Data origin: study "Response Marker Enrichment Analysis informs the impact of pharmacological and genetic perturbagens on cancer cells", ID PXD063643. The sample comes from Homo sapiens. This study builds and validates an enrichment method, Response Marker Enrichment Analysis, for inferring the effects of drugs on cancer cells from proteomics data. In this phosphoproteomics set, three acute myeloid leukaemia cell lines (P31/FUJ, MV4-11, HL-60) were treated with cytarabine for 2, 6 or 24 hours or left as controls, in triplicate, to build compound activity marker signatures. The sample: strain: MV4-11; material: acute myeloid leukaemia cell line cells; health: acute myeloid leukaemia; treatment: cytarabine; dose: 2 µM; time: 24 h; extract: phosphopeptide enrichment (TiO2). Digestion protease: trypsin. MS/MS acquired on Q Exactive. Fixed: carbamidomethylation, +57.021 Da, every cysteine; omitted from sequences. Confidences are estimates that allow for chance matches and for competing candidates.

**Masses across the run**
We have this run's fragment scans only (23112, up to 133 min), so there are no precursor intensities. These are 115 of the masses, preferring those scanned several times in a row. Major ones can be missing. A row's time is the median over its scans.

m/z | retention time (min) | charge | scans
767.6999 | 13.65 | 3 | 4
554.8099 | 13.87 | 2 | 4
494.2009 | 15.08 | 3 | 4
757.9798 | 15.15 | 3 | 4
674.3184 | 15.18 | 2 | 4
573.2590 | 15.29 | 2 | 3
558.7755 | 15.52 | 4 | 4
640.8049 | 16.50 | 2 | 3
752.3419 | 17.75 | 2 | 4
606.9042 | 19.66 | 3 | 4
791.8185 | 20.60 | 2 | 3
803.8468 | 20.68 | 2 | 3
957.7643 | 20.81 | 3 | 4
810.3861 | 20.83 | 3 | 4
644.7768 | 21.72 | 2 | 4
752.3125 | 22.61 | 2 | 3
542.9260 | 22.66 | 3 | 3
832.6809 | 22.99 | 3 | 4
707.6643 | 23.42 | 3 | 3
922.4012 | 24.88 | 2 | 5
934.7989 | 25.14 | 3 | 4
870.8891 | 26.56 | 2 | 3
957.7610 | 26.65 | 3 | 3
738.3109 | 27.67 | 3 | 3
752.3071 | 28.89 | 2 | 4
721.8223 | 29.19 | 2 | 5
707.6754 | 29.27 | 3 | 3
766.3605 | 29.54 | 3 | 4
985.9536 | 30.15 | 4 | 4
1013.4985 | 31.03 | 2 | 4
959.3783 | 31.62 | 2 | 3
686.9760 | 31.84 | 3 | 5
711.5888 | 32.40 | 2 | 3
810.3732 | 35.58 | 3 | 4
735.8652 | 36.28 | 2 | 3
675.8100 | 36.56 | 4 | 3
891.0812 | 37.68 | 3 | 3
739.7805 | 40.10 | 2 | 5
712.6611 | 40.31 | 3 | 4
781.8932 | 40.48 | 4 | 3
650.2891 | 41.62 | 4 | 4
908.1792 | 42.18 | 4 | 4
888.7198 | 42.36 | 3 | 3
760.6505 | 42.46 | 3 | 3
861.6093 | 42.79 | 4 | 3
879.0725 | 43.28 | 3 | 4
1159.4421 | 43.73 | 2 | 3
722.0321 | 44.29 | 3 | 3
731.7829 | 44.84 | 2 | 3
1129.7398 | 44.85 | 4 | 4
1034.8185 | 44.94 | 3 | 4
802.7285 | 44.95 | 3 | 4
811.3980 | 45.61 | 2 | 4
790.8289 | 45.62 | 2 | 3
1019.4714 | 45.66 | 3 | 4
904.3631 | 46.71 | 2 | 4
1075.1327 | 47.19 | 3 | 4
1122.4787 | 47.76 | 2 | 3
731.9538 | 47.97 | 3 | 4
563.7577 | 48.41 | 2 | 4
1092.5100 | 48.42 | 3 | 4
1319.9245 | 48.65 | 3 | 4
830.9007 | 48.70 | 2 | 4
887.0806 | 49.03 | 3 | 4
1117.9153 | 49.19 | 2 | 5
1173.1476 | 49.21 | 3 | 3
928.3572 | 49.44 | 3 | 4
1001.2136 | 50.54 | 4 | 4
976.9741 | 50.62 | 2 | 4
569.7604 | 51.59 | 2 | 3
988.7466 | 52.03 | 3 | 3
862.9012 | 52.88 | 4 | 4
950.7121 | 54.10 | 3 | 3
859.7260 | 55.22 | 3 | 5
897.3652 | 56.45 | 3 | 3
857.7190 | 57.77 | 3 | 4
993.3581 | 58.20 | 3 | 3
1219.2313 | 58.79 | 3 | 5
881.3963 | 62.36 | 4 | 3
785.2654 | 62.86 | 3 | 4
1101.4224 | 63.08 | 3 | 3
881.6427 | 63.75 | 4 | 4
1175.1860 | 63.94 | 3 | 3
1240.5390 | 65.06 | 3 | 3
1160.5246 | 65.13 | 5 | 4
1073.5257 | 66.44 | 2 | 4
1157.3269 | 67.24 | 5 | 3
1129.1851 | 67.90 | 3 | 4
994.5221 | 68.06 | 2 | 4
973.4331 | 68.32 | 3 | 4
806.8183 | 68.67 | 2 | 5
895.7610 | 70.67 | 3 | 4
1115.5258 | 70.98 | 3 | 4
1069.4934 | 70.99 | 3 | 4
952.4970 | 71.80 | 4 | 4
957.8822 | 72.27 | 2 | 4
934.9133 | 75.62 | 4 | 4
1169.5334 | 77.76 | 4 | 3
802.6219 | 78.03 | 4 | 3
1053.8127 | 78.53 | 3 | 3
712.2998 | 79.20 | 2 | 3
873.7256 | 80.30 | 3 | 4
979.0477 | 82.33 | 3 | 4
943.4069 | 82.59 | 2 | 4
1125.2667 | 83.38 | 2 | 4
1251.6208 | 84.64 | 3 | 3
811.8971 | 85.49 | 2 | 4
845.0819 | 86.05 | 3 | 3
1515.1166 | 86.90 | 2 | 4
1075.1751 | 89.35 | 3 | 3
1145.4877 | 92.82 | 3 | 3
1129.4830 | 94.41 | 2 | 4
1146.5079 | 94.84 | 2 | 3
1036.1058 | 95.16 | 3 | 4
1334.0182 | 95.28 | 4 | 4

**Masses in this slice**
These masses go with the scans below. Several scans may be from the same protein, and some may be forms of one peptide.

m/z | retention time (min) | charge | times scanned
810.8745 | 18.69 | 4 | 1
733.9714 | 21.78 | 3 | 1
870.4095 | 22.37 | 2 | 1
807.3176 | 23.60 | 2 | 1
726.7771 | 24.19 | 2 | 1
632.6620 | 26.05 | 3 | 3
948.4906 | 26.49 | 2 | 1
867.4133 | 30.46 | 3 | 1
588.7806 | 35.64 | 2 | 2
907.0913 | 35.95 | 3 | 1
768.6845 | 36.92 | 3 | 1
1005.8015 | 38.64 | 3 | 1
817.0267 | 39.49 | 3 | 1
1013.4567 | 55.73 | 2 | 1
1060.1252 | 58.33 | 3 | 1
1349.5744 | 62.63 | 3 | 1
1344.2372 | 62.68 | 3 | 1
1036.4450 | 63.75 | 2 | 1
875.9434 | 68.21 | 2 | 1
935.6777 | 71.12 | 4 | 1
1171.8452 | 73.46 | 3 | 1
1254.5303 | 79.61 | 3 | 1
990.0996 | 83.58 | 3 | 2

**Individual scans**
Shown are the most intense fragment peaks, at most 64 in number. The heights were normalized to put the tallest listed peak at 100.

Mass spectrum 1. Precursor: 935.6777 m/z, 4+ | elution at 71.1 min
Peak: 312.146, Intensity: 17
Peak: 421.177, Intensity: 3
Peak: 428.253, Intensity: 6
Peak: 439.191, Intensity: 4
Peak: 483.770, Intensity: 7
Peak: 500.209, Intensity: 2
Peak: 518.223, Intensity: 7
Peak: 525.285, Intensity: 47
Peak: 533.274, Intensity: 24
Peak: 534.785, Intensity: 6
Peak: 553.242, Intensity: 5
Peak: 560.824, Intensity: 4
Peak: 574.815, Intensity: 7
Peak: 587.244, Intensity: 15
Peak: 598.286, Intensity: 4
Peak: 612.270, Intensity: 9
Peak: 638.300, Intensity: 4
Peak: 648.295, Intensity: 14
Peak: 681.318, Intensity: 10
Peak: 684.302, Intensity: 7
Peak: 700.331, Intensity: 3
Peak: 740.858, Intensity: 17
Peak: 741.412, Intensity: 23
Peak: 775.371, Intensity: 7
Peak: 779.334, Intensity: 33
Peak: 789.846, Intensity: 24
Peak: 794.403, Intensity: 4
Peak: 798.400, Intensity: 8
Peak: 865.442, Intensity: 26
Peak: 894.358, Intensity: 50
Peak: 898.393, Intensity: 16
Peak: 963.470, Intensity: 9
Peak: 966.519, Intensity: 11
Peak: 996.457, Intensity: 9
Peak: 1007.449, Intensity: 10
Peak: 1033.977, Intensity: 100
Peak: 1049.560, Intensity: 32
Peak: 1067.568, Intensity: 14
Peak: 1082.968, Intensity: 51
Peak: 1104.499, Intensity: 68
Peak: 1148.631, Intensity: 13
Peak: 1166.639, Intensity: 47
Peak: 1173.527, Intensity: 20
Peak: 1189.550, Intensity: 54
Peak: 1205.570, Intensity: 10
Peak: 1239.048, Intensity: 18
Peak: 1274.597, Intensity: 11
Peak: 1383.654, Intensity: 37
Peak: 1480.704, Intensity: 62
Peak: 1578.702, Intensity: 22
Labelled peaks:
internal ALKD 428.253
b9++ 483.770
internal PSFGE 518.223
b10-H2O++ 525.285
y4 533.274
b11-H2O++ 574.815
y5 648.295
y13-H3PO4++ 740.858
b7 741.412
y6 779.334
y13++ 789.846
y7 894.358
b9 966.519
y8 1007.449
b10-H2O 1049.560
b10 1067.568
y19-H3PO4++ 1082.968
y9 1104.499
b11-H2O 1148.631
b11 1166.639
y10-H3PO4 1173.527
y12-H3PO4 1383.654
y13-H3PO4 1480.704
y13 1578.702
Possible identities:
#1 LAALKDEPQTVPDVPSFGES(+79.97)PPLS(+79.97)PIDMDTQER, 0.50
#2 LAALKDEPQTVPDVPS(+79.97)FGESPPLS(+79.97)PIDMDTQER, 0.40
The doubt is over which residue is modified.

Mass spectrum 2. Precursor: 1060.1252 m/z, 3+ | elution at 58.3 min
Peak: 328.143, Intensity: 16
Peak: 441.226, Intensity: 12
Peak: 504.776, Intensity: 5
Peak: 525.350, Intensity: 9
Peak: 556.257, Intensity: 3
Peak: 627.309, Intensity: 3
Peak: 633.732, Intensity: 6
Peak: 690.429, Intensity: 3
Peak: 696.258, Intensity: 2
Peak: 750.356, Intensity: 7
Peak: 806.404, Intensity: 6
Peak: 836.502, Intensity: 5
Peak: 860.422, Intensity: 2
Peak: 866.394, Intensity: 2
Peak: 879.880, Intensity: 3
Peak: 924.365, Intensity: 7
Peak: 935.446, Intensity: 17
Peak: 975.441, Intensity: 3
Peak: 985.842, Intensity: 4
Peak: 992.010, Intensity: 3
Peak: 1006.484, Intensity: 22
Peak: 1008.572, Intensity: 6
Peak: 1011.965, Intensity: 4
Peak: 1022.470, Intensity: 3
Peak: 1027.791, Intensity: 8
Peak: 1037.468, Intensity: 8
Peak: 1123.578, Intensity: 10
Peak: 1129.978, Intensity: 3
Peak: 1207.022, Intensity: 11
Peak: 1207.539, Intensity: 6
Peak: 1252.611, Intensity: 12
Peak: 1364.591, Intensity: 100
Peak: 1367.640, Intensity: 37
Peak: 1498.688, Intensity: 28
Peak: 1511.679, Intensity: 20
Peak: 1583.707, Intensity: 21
Labelled peaks:
y9-H3PO4++ 504.776
y4 525.350
b5 556.257
b7 806.404
y7-H3PO4 836.502
b8 935.446
b9 1006.484
y10-H3PO4 1123.578
y11-H3PO4 1252.611
b13 1364.591
y12-H3PO4 1367.640
y13-H3PO4 1498.688
b14 1511.679
Possible identities:
#1 (+42.01)-ADVLDLHEAGGEDFAMDEDGDES(+79.97)IHKLK, 0.99

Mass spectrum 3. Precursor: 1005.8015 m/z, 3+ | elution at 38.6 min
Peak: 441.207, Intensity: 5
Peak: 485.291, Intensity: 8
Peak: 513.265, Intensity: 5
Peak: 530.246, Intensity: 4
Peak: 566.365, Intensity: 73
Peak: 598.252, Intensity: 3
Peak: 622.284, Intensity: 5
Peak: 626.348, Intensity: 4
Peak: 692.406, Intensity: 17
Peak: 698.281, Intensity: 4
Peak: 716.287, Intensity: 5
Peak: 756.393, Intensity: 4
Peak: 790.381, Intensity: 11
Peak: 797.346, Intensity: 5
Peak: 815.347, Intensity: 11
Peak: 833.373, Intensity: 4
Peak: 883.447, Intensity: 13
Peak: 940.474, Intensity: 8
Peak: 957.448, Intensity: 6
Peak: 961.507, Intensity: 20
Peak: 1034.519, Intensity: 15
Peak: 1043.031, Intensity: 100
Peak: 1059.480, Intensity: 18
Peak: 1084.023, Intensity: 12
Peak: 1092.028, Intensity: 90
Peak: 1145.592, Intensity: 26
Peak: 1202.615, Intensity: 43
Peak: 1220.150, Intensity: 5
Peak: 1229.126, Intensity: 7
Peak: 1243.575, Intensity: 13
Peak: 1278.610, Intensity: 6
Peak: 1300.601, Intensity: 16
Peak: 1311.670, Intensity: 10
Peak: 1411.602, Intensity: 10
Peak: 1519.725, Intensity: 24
Labelled peaks:
internal PSSAGI 513.265
y10++ 530.246
y5 566.365
y12++ 622.284
y7-H3PO4 692.406
b9-H2O 716.287
y7 790.381
b10-H2O 815.347
b10 833.373
y17-H2O++ 883.447
y10-H3PO4 961.507
y22-H3PO4++ 1043.031
y10 1059.480
y22++ 1092.028
y12-H3PO4 1145.592
y13-H3PO4 1202.615
y12 1243.575
y13 1300.601
y14-NH3 1411.602
Possible identities:
#1 AESSSGGGTVPSSAGILEQGPSPGDGS(+79.97)PPKPK, 0.60

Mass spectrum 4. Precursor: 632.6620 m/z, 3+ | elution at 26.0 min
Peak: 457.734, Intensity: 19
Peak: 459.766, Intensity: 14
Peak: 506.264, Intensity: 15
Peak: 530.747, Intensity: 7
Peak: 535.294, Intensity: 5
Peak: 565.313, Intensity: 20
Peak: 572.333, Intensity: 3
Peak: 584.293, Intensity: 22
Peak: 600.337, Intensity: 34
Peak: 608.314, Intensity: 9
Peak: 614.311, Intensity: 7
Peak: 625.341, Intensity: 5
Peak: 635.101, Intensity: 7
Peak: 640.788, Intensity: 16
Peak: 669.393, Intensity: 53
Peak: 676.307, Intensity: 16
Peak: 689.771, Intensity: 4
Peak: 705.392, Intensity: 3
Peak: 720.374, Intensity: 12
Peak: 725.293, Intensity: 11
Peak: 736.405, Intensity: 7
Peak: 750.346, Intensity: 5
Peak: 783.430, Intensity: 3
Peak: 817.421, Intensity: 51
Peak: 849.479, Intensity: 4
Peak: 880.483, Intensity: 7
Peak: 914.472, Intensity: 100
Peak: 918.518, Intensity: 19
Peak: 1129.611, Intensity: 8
Labelled peaks:
b9-H3PO4++ 459.766
b11-H3PO4++ 565.313
y5 572.333
b6 608.314
y6 669.393
b7 736.405
y7 783.430
b8 849.479
y8 880.483
b9-H3PO4 918.518
b11-H3PO4 1129.611
Possible identities:
#1 GRPPAEKLS(+79.97)PNPPNLTK, 0.90

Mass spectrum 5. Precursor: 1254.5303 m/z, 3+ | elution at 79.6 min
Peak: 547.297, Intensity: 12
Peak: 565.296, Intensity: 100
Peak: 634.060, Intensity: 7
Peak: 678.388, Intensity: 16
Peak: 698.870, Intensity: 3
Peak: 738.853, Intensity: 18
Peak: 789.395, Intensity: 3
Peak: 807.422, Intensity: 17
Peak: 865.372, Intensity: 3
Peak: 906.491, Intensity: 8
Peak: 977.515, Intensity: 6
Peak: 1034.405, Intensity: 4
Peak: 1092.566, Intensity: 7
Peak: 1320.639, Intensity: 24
Labelled peaks:
y5 565.296
y7 807.422
y8 906.491
y12 1320.639
Possible identities:
#1 VEKDYNDLFDGDDMS(+79.97)NAGDFLNDNAVEIPSFSK, 0.50
#2 VEKDY(+79.97)NDLFDGDDMSNAGDFLNDNAVEIPSFSK, 0.05
The doubt is over which residue is modified.

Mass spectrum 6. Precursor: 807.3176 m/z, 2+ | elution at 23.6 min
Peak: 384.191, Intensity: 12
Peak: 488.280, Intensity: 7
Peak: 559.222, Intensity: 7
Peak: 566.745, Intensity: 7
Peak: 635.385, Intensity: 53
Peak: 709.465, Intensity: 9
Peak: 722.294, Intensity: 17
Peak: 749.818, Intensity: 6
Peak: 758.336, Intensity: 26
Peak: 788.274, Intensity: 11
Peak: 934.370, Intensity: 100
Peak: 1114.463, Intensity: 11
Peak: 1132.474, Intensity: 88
Labelled peaks:
b4-H3PO4 384.191
y4 559.222
y9++ 566.745
y5 722.294
prec-H3PO4++ 758.336
y7 934.370
y9-H2O 1114.463
y9 1132.474
Possible identities:
#1 SLS(+79.97)NPTPDYCHDK, 0.50
#2 S(+79.97)LSNPTPDYCHDK, 0.35
The doubt is over which residue is modified.

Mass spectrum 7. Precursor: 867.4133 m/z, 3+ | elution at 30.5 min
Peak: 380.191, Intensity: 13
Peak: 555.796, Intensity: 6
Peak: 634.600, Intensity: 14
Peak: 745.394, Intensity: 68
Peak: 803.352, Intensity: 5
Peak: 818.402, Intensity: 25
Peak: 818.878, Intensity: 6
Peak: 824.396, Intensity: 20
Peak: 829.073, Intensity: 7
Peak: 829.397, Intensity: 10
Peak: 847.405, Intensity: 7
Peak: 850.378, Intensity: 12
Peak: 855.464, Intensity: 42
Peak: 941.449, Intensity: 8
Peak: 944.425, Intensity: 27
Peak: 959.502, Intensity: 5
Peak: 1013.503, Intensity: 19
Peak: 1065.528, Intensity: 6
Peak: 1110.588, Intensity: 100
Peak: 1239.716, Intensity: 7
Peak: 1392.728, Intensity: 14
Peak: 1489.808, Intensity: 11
Labelled peaks:
internal GQPP 380.191
y11++ 555.796
y15++ 745.394
b17-H3PO4++ 824.396
y8 855.464
y11 1110.588
y14 1392.728
Possible identities:
#1 PS(+79.97)PPTQHTGQPPGQPSAPSQLSAPR, 0.45
#2 PSPPT(+79.97)QHTGQPPGQPSAPSQLSAPR, 0.05
#3 PSPPTQHT(+79.97)GQPPGQPSAPSQLSAPR, 0.05
The doubt is over which residue is modified.

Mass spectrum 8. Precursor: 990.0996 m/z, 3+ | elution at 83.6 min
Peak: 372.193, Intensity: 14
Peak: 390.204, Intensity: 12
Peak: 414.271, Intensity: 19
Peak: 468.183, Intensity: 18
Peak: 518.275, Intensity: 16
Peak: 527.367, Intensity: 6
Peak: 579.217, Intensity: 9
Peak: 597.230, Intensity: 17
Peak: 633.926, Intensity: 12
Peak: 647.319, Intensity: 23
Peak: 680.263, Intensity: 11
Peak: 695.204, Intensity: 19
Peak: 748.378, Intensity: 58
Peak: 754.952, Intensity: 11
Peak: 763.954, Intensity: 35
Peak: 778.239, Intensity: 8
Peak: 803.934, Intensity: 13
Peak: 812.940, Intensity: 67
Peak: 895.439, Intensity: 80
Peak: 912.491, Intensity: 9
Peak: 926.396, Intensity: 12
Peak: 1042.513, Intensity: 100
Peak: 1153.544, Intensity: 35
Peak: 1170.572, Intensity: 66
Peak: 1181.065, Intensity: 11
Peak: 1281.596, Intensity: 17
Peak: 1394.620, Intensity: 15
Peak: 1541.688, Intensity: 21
Labelled peaks:
b3-H2O 372.193
b3 390.204
y4 518.275
y5 647.319
internal PDS(+79.97)WE 695.204
y6 748.378
y7 895.439
y8 1042.513
y9-NH3 1153.544
y9 1170.572
y10-NH3 1281.596
y12 1541.688
Possible identities:
#1 EFLEPDS(+79.97)WETLDQQQFFTEEELK, 0.65
#2 EFLEPDSWET(+79.97)LDQQQFFTEEELK, 0.25
The doubt is over which residue is modified.

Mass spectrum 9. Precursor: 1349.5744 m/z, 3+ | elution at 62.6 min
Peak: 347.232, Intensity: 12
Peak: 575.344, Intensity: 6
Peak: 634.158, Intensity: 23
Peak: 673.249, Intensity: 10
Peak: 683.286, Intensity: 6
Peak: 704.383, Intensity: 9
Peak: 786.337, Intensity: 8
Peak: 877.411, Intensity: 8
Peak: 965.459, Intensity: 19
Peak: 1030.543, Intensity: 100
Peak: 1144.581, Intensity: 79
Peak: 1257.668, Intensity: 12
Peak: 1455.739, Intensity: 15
Labelled peaks:
y3 347.232
y5 575.344
internal PMGEEE 673.249
y6 704.383
y17++ 965.459
y9 1030.543
y10 1144.581
y11 1257.668
Possible identities:
#1 MAVES(+79.97)PSDSAENGQQIM(+15.99)DEPMGEEEINPQTEEVSIK as its M+2 isotope, 0.25
#2 M(+15.99)AVES(+79.97)PSDSAENGQQIMDEPMGEEEINPQTEEVSIK as its M+2 isotope, 0.20
#3 M(+15.99)AVES(+79.97)PSDSAEN(+0.98)GQQIMDEPMGEEEINPQTEEVSIK as its M+1 isotope, 0.05

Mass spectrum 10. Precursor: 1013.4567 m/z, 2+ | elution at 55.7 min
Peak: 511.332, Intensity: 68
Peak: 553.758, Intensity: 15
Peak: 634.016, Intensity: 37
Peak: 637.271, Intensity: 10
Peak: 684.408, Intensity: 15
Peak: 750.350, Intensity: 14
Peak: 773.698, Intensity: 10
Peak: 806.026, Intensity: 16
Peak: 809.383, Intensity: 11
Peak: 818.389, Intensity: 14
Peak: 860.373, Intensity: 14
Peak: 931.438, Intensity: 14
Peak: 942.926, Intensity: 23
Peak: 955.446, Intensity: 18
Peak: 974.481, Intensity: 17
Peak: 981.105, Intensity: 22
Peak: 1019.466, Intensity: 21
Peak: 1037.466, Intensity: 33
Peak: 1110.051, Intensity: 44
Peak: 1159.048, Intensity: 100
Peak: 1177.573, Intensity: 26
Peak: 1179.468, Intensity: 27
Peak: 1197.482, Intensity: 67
Labelled peaks: no assignments
Possible identities: none found

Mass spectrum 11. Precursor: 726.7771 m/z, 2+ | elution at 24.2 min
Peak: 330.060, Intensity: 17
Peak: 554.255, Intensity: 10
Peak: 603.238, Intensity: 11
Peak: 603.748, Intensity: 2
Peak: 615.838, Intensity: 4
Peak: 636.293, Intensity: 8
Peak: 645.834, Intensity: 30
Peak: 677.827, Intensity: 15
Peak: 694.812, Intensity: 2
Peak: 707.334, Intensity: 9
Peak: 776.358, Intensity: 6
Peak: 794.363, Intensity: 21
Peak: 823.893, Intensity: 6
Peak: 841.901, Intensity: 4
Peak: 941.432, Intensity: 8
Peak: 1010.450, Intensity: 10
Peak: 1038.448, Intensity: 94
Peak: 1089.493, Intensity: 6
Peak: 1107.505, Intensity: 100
Labelled peaks:
y11-H3PO4++ 554.255
y11++ 603.238
y6 636.293
y7 707.334
y8-H2O 776.358
y8 794.363
y9 941.432
y10-H3PO4 1010.450
y11-H3PO4 1107.505
Possible identities:
#1 SCPS(+79.97)FSASSEGTR, 0.99

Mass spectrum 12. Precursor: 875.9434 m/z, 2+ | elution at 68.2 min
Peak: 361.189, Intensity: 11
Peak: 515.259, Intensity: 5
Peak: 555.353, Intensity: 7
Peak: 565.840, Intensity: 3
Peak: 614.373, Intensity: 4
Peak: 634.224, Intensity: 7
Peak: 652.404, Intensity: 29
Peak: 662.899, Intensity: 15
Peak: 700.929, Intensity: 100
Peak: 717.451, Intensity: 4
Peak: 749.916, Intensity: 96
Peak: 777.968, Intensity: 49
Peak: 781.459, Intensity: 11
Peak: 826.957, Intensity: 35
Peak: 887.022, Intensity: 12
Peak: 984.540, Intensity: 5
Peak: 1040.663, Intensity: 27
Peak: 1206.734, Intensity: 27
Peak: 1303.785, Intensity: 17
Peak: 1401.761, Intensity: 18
Labelled peaks:
y10-H3PO4++ 555.353
y12-H3PO4++ 652.404
y13-H3PO4++ 700.929
y6 717.451
y13++ 749.916
prec-H3PO4++ 826.957
y9 1040.663
y11-H3PO4 1206.734
y12-H3PO4 1303.785
y12 1401.761
Possible identities:
#1 AT(+79.97)PPPS(+79.97)PLLSELLKK, 0.90

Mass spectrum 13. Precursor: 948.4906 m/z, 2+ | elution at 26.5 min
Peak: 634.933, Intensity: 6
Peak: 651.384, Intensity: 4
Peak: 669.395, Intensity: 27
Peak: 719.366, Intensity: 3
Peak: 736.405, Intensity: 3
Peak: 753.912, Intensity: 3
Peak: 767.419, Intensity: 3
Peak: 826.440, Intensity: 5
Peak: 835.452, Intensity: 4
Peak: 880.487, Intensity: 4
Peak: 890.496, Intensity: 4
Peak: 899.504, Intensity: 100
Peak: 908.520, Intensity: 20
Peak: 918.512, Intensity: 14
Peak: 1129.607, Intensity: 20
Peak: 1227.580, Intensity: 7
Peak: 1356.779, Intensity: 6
Same neutral mass as scan 4, at another charge and at about the same time. Recurring here: that scan's b7, y6 and y8.
Labelled peaks:
y6-H2O 651.384
y6 669.395
b7 736.405
b16-H3PO4++ 826.440
y8 880.487
prec-H3PO4++ 899.504
b9-H3PO4 918.512
b11-H3PO4 1129.607
b11 1227.580
Possible identities:
#1 GRPPAEKLS(+79.97)PNPPNLTK, 0.90

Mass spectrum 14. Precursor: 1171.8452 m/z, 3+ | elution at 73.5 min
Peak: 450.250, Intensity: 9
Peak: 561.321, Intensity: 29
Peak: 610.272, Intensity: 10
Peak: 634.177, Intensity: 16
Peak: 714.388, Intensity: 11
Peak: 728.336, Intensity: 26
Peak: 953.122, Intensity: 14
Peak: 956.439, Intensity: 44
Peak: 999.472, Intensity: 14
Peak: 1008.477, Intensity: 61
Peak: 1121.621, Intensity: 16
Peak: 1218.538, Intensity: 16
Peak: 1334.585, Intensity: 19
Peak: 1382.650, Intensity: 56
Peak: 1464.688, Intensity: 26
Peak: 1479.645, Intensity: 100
Labelled peaks:
y3 450.250
y5 728.336
y7 956.439
y9 1218.538
y12 1479.645
Possible identities:
#1 SAAEMYGSVTEHPSPS(+79.97)PLLSSSFDLDYDFQR, 0.20
#2 SAAEMYGSVTEHPS(+79.97)PSPLLSSSFDLDYDFQR, 0.20
#3 SAAEMY(+79.97)GSVTEHPSPSPLLSSSFDLDYDFQR, 0.05
The doubt is over which residue is modified.

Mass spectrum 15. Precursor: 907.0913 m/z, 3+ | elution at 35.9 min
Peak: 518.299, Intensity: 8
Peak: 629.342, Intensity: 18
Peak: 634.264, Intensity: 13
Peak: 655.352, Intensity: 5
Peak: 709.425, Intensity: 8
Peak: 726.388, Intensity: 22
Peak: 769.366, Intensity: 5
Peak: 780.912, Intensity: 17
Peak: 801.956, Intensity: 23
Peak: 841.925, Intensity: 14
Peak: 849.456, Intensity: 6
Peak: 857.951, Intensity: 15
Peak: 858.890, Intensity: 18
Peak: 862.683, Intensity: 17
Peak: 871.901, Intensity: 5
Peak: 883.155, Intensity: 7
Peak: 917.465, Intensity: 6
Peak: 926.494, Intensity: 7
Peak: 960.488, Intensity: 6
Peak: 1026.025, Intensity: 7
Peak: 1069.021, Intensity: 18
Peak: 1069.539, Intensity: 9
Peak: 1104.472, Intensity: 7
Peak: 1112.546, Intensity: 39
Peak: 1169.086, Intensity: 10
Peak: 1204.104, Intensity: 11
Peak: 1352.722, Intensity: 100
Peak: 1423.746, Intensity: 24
Labelled peaks:
y6 518.299
y7 655.352
y8 726.388
y16++ 780.912
y19++ 917.465
y10 926.494
y22++ 1069.021
y23++ 1112.546
y24++ 1169.086
y25-NH3++ 1204.104
y14 1352.722
y15 1423.746
Possible identities:
#1 S(+79.97)QSLSSTDSSVHAPSEITVAHGSGLGK, 0.50
#2 SQS(+79.97)LSSTDSSVHAPSEITVAHGSGLGK, 0.40
The doubt is over which residue is modified.

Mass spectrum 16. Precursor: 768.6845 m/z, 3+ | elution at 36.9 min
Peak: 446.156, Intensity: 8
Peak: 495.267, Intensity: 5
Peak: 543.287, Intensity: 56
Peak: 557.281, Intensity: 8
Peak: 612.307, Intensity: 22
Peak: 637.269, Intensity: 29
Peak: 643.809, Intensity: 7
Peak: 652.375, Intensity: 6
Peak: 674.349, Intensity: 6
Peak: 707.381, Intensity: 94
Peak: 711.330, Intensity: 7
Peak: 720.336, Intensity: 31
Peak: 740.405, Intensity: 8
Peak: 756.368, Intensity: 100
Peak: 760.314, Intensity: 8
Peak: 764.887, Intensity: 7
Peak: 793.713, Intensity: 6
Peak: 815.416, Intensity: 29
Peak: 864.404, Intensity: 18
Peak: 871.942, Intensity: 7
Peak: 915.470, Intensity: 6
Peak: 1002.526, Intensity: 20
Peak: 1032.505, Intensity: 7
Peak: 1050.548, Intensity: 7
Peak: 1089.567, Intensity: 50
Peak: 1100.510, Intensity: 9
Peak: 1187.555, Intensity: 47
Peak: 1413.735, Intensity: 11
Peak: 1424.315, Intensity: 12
Labelled peaks:
b5-H2O 446.156
y5 543.287
y6-H3PO4 612.307
y11++ 643.809
internal PQVSYV 674.349
y13-H3PO4++ 707.381
y7-H3PO4 740.405
y13++ 756.368
y14-H3PO4++ 764.887
y15-H3PO4++ 815.416
y15++ 864.404
y17-H3PO4++ 915.470
y9-H3PO4 1002.526
y10-H3PO4 1089.567
y9 1100.510
y10 1187.555
y13-H3PO4 1413.735
Possible identities:
#1 DSSSSLTDPQVSYVKS(+79.97)PAAER, 0.99

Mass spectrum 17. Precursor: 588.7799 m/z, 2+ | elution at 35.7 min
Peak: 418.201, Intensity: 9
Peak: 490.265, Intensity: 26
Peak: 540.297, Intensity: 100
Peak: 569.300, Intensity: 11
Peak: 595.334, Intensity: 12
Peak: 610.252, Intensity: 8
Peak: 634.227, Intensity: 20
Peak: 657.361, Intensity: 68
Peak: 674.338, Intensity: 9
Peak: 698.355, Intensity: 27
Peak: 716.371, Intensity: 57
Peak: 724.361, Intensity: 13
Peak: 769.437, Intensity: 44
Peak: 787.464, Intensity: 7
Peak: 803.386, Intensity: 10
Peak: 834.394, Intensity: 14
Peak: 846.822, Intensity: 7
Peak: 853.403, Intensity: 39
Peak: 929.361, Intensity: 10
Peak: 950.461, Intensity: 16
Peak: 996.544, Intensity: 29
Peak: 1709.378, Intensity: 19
Labelled peaks:
y4 490.265
y5-H2O 569.300
y6 674.338
y7 803.386
Possible identities:
#1 ELMESPISDR, 0.65

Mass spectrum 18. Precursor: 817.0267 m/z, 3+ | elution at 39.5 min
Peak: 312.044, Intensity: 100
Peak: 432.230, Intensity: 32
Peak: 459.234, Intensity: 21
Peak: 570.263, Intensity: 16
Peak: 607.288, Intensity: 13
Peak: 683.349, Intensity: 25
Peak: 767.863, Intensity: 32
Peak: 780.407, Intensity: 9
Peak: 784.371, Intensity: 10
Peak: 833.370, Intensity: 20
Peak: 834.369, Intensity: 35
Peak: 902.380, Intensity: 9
Labelled peaks:
y4 432.230
b8++ 459.234
b5 570.263
b6 683.349
b7 780.407
y8 833.370
y17-H3PO4++ 834.369
y9-H3PO4 902.380
Possible identities:
#1 DGLHFLPHASSSAQS(+79.97)PCGSPGMK as its M+1 isotope, 0.70
#2 DGLHFLPHASSS(+79.97)AQSPCGSPGMK as its M+1 isotope, 0.05
The doubt is over which residue is modified.

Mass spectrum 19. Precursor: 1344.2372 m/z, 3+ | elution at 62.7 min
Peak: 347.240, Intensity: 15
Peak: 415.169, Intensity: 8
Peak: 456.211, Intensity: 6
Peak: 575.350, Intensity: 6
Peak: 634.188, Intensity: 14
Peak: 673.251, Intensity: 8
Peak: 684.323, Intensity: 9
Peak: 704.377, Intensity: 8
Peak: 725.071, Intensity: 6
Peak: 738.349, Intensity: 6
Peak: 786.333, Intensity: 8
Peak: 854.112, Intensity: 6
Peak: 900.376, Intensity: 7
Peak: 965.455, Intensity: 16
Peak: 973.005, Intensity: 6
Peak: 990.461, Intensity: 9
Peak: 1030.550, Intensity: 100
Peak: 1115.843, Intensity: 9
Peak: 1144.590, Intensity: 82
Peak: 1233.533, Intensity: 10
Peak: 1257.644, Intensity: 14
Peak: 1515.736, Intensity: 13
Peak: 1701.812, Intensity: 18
Labelled peaks:
internal PQTE 456.211
y5 575.350
internal PMGEEE 673.251
y6 704.377
y17++ 965.455
y9 1030.550
y10 1144.590
y11 1257.644
y13 1515.736
y15 1701.812
Possible identities:
#1 MAVES(+79.97)PSDSAENGQQIMDEPMGEEEINPQTEEVSIK as its M+2 isotope, 0.25
#2 MAVES(+79.97)PSDSAEN(+0.98)GQQIMDEPMGEEEINPQTEEVSIK as its M+1 isotope, 0.20
#3 MAVESPS(+79.97)DSAENGQQIMDEPMGEEEINPQTEEVSIK as its M+2 isotope, 0.05
#4 MAVESPSDS(+79.97)AENGQQIMDEPMGEEEINPQTEEVSIK as its M+2 isotope, 0.05

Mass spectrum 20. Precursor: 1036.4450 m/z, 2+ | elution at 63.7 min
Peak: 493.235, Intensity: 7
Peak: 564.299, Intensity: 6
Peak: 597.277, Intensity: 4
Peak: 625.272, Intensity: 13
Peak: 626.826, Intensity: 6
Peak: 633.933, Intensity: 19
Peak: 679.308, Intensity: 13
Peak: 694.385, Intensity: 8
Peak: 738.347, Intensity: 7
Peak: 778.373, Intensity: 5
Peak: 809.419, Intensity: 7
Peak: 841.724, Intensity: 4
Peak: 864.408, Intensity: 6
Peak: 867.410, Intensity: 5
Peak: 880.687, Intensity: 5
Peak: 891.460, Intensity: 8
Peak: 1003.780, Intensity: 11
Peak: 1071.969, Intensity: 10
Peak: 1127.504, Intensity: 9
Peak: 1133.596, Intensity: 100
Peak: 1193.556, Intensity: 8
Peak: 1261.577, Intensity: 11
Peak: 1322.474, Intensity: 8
Labelled peaks:
y4 493.235
y6 679.308
y7 778.373
y8 891.460
Possible identities:
#1 EANNCSS(+79.97)PAGILVDAMSQK, 0.50
#2 EANNCS(+79.97)SPAGILVDAMSQK, 0.10
The doubt is over which residue is modified.

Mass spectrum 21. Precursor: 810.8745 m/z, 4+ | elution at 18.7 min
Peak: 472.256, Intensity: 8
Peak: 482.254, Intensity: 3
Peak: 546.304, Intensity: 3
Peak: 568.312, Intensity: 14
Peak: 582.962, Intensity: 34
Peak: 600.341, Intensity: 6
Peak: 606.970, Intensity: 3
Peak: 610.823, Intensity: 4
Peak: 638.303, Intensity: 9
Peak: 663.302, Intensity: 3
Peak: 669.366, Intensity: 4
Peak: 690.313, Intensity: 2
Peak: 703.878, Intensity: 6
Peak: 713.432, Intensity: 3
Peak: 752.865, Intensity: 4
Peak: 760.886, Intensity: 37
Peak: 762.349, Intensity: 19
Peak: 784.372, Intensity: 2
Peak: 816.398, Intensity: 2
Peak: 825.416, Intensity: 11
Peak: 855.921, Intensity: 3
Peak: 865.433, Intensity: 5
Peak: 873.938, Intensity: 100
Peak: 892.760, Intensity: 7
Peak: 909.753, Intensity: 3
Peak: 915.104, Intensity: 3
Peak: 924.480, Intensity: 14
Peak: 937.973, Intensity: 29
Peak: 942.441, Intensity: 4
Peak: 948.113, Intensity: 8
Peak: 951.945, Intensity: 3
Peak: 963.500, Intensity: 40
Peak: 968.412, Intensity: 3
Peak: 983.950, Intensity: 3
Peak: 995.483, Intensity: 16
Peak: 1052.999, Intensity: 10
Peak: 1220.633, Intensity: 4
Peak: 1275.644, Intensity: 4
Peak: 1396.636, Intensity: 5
Labelled peaks:
y4 472.256
y8++ 482.254
y9++ 546.304
y15+++ 582.962
y5 600.341
y10++ 610.823
b13-H3PO4++ 663.302
y12++ 703.878
y13++ 760.886
y14-H2O++ 816.398
y14++ 825.416
y15-NH3++ 865.433
y15++ 873.938
y17++ 937.973
y8 963.500
y18++ 995.483
y19++ 1052.999
y10 1220.633
b14-H3PO4 1396.636
Possible identities:
#1 S(+79.97)NVVSPTKNEDN(+0.98)GAPENSVEKPHEKPEAR, 0.90

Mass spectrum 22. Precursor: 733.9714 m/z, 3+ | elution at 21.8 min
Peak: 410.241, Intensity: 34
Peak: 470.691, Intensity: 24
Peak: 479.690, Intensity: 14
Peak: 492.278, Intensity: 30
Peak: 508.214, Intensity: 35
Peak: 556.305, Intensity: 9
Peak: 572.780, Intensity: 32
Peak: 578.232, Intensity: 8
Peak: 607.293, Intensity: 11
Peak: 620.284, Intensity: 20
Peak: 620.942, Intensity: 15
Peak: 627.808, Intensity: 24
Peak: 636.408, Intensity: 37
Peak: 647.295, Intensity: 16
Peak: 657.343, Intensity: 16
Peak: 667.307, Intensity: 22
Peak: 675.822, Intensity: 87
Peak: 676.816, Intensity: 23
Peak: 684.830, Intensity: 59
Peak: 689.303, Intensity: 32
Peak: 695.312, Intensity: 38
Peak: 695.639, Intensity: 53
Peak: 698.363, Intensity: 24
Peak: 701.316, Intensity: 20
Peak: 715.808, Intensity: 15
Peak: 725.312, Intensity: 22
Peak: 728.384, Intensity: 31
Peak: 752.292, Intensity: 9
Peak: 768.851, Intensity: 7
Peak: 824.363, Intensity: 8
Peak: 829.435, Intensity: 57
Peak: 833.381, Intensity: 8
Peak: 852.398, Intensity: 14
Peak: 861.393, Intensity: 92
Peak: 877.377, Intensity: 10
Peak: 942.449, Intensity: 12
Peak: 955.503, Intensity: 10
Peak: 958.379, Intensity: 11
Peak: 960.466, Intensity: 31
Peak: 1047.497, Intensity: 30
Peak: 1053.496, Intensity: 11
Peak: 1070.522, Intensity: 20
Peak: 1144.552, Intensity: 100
Labelled peaks:
b9-H3PO4++ 479.690
y10++ 572.780
y11-H3PO4++ 607.293
y5 657.343
y12-H3PO4++ 675.822
prec-H3PO4+++ 701.316
y12-H2O++ 715.808
y6 728.384
b7 752.292
y14-H3PO4++ 768.851
y7 829.435
y16-H3PO4++ 861.393
y8-H2O 942.449
b9-H3PO4 958.379
y8 960.466
y9 1047.497
y10 1144.552
Possible identities:
#1 ENHGQADHS(+79.97)PSMTATHFPR, 0.99

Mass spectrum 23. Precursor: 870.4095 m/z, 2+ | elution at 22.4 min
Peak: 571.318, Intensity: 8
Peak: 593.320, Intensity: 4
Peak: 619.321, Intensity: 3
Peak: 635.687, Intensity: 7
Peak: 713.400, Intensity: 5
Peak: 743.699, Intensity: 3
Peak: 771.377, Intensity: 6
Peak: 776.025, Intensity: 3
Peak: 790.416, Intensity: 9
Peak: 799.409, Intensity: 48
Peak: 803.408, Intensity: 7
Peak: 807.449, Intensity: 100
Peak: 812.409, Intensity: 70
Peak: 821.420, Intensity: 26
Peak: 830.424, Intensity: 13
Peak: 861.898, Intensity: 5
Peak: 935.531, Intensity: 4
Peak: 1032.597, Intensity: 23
Labelled peaks:
y14++ 771.377
y7-NH3 790.416
y7 807.449
prec-H3PO4++ 821.420
prec-NH3++ 861.898
y8 935.531
y9 1032.597
Possible identities:
#1 (-17.03)-QSPGSTS(+79.97)PKPPHTLSR, 0.55
#2 (-17.03)-QSPGS(+79.97)TSPKPPHTLSR, 0.20
#3 (-17.03)-QSPGST(+79.97)SPKPPHTLSR, 0.05
The doubt is over which residue is modified.

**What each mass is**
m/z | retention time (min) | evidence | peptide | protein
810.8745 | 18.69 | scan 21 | S(+79.97)NVVSPTKNEDN(+0.98)GAPENSVEKPHEKPEAR | LARP4
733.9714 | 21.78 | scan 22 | ENHGQADHS(+79.97)PSMTATHFPR | SH3BP1 (or a close relative)
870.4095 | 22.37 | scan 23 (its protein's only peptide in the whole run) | (-17.03)-QSPGSTS(+79.97)PKPPHTLSR (site uncertain) | RRP8 (rests on one peptide)
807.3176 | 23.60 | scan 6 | SLS(+79.97)NPTPDYCHDK (site uncertain) | KNL1
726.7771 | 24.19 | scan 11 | SCPS(+79.97)FSASSEGTR | DCK
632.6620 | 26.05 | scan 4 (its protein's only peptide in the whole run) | GRPPAEKLS(+79.97)PNPPNLTK | SMARCA4 (rests on one peptide)
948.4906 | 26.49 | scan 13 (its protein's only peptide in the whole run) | GRPPAEKLS(+79.97)PNPPNLTK | SMARCA4 (rests on one peptide)
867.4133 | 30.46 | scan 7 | PS(+79.97)PPTQHTGQPPGQPSAPSQLSAPR (only a guess) | ARHGAP17, if the peptide is right
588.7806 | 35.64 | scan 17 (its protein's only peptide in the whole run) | ELMESPISDR (uncertain) | DNAH7, if the peptide is right (rests on one peptide)
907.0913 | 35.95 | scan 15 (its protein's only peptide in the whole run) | S(+79.97)QSLSSTDSSVHAPSEITVAHGSGLGK (site uncertain) | INPP5F (rests on one peptide)
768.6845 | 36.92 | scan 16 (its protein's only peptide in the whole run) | DSSSSLTDPQVSYVKS(+79.97)PAAER | FARP2 (rests on one peptide)
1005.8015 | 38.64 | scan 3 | AESSSGGGTVPSSAGILEQGPSPGDGS(+79.97)PPKPK (uncertain) | ARHGAP17, if the peptide is right
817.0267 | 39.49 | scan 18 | DGLHFLPHASSSAQS(+79.97)PCGSPGMK as its M+1 isotope (uncertain) | CCDC88A, if the peptide is right
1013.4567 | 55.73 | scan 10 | no label | -
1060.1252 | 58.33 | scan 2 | (+42.01)-ADVLDLHEAGGEDFAMDEDGDES(+79.97)IHKLK | RBM8A
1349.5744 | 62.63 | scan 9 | MAVES(+79.97)PSDSAENGQQIM(+15.99)DEPMGEEEINPQTEEVSIK as its M+2 isotope (only a guess) | RPS6KA3, if the peptide is right
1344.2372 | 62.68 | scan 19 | MAVES(+79.97)PSDSAENGQQIMDEPMGEEEINPQTEEVSIK as its M+2 isotope (only a guess) | RPS6KA3, if the peptide is right
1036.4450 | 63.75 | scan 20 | EANNCSS(+79.97)PAGILVDAMSQK (only a guess) | STAT5A, if the peptide is right
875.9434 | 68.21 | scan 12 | AT(+79.97)PPPS(+79.97)PLLSELLKK | BRD8 (or a close relative)
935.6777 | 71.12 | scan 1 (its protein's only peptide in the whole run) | LAALKDEPQTVPDVPSFGES(+79.97)PPLS(+79.97)PIDMDTQER (site uncertain) | JUND (rests on one peptide)
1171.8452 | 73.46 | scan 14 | SAAEMYGSVTEHPSPS(+79.97)PLLSSSFDLDYDFQR (only a guess) | HNRNPC, if the peptide is right
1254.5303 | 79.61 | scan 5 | VEKDYNDLFDGDDMS(+79.97)NAGDFLNDNAVEIPSFSK (uncertain) | WDHD1, if the peptide is right
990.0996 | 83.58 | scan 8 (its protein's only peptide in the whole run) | EFLEPDS(+79.97)WETLDQQQFFTEEELK (site uncertain) | NUCB2 (rests on one peptide)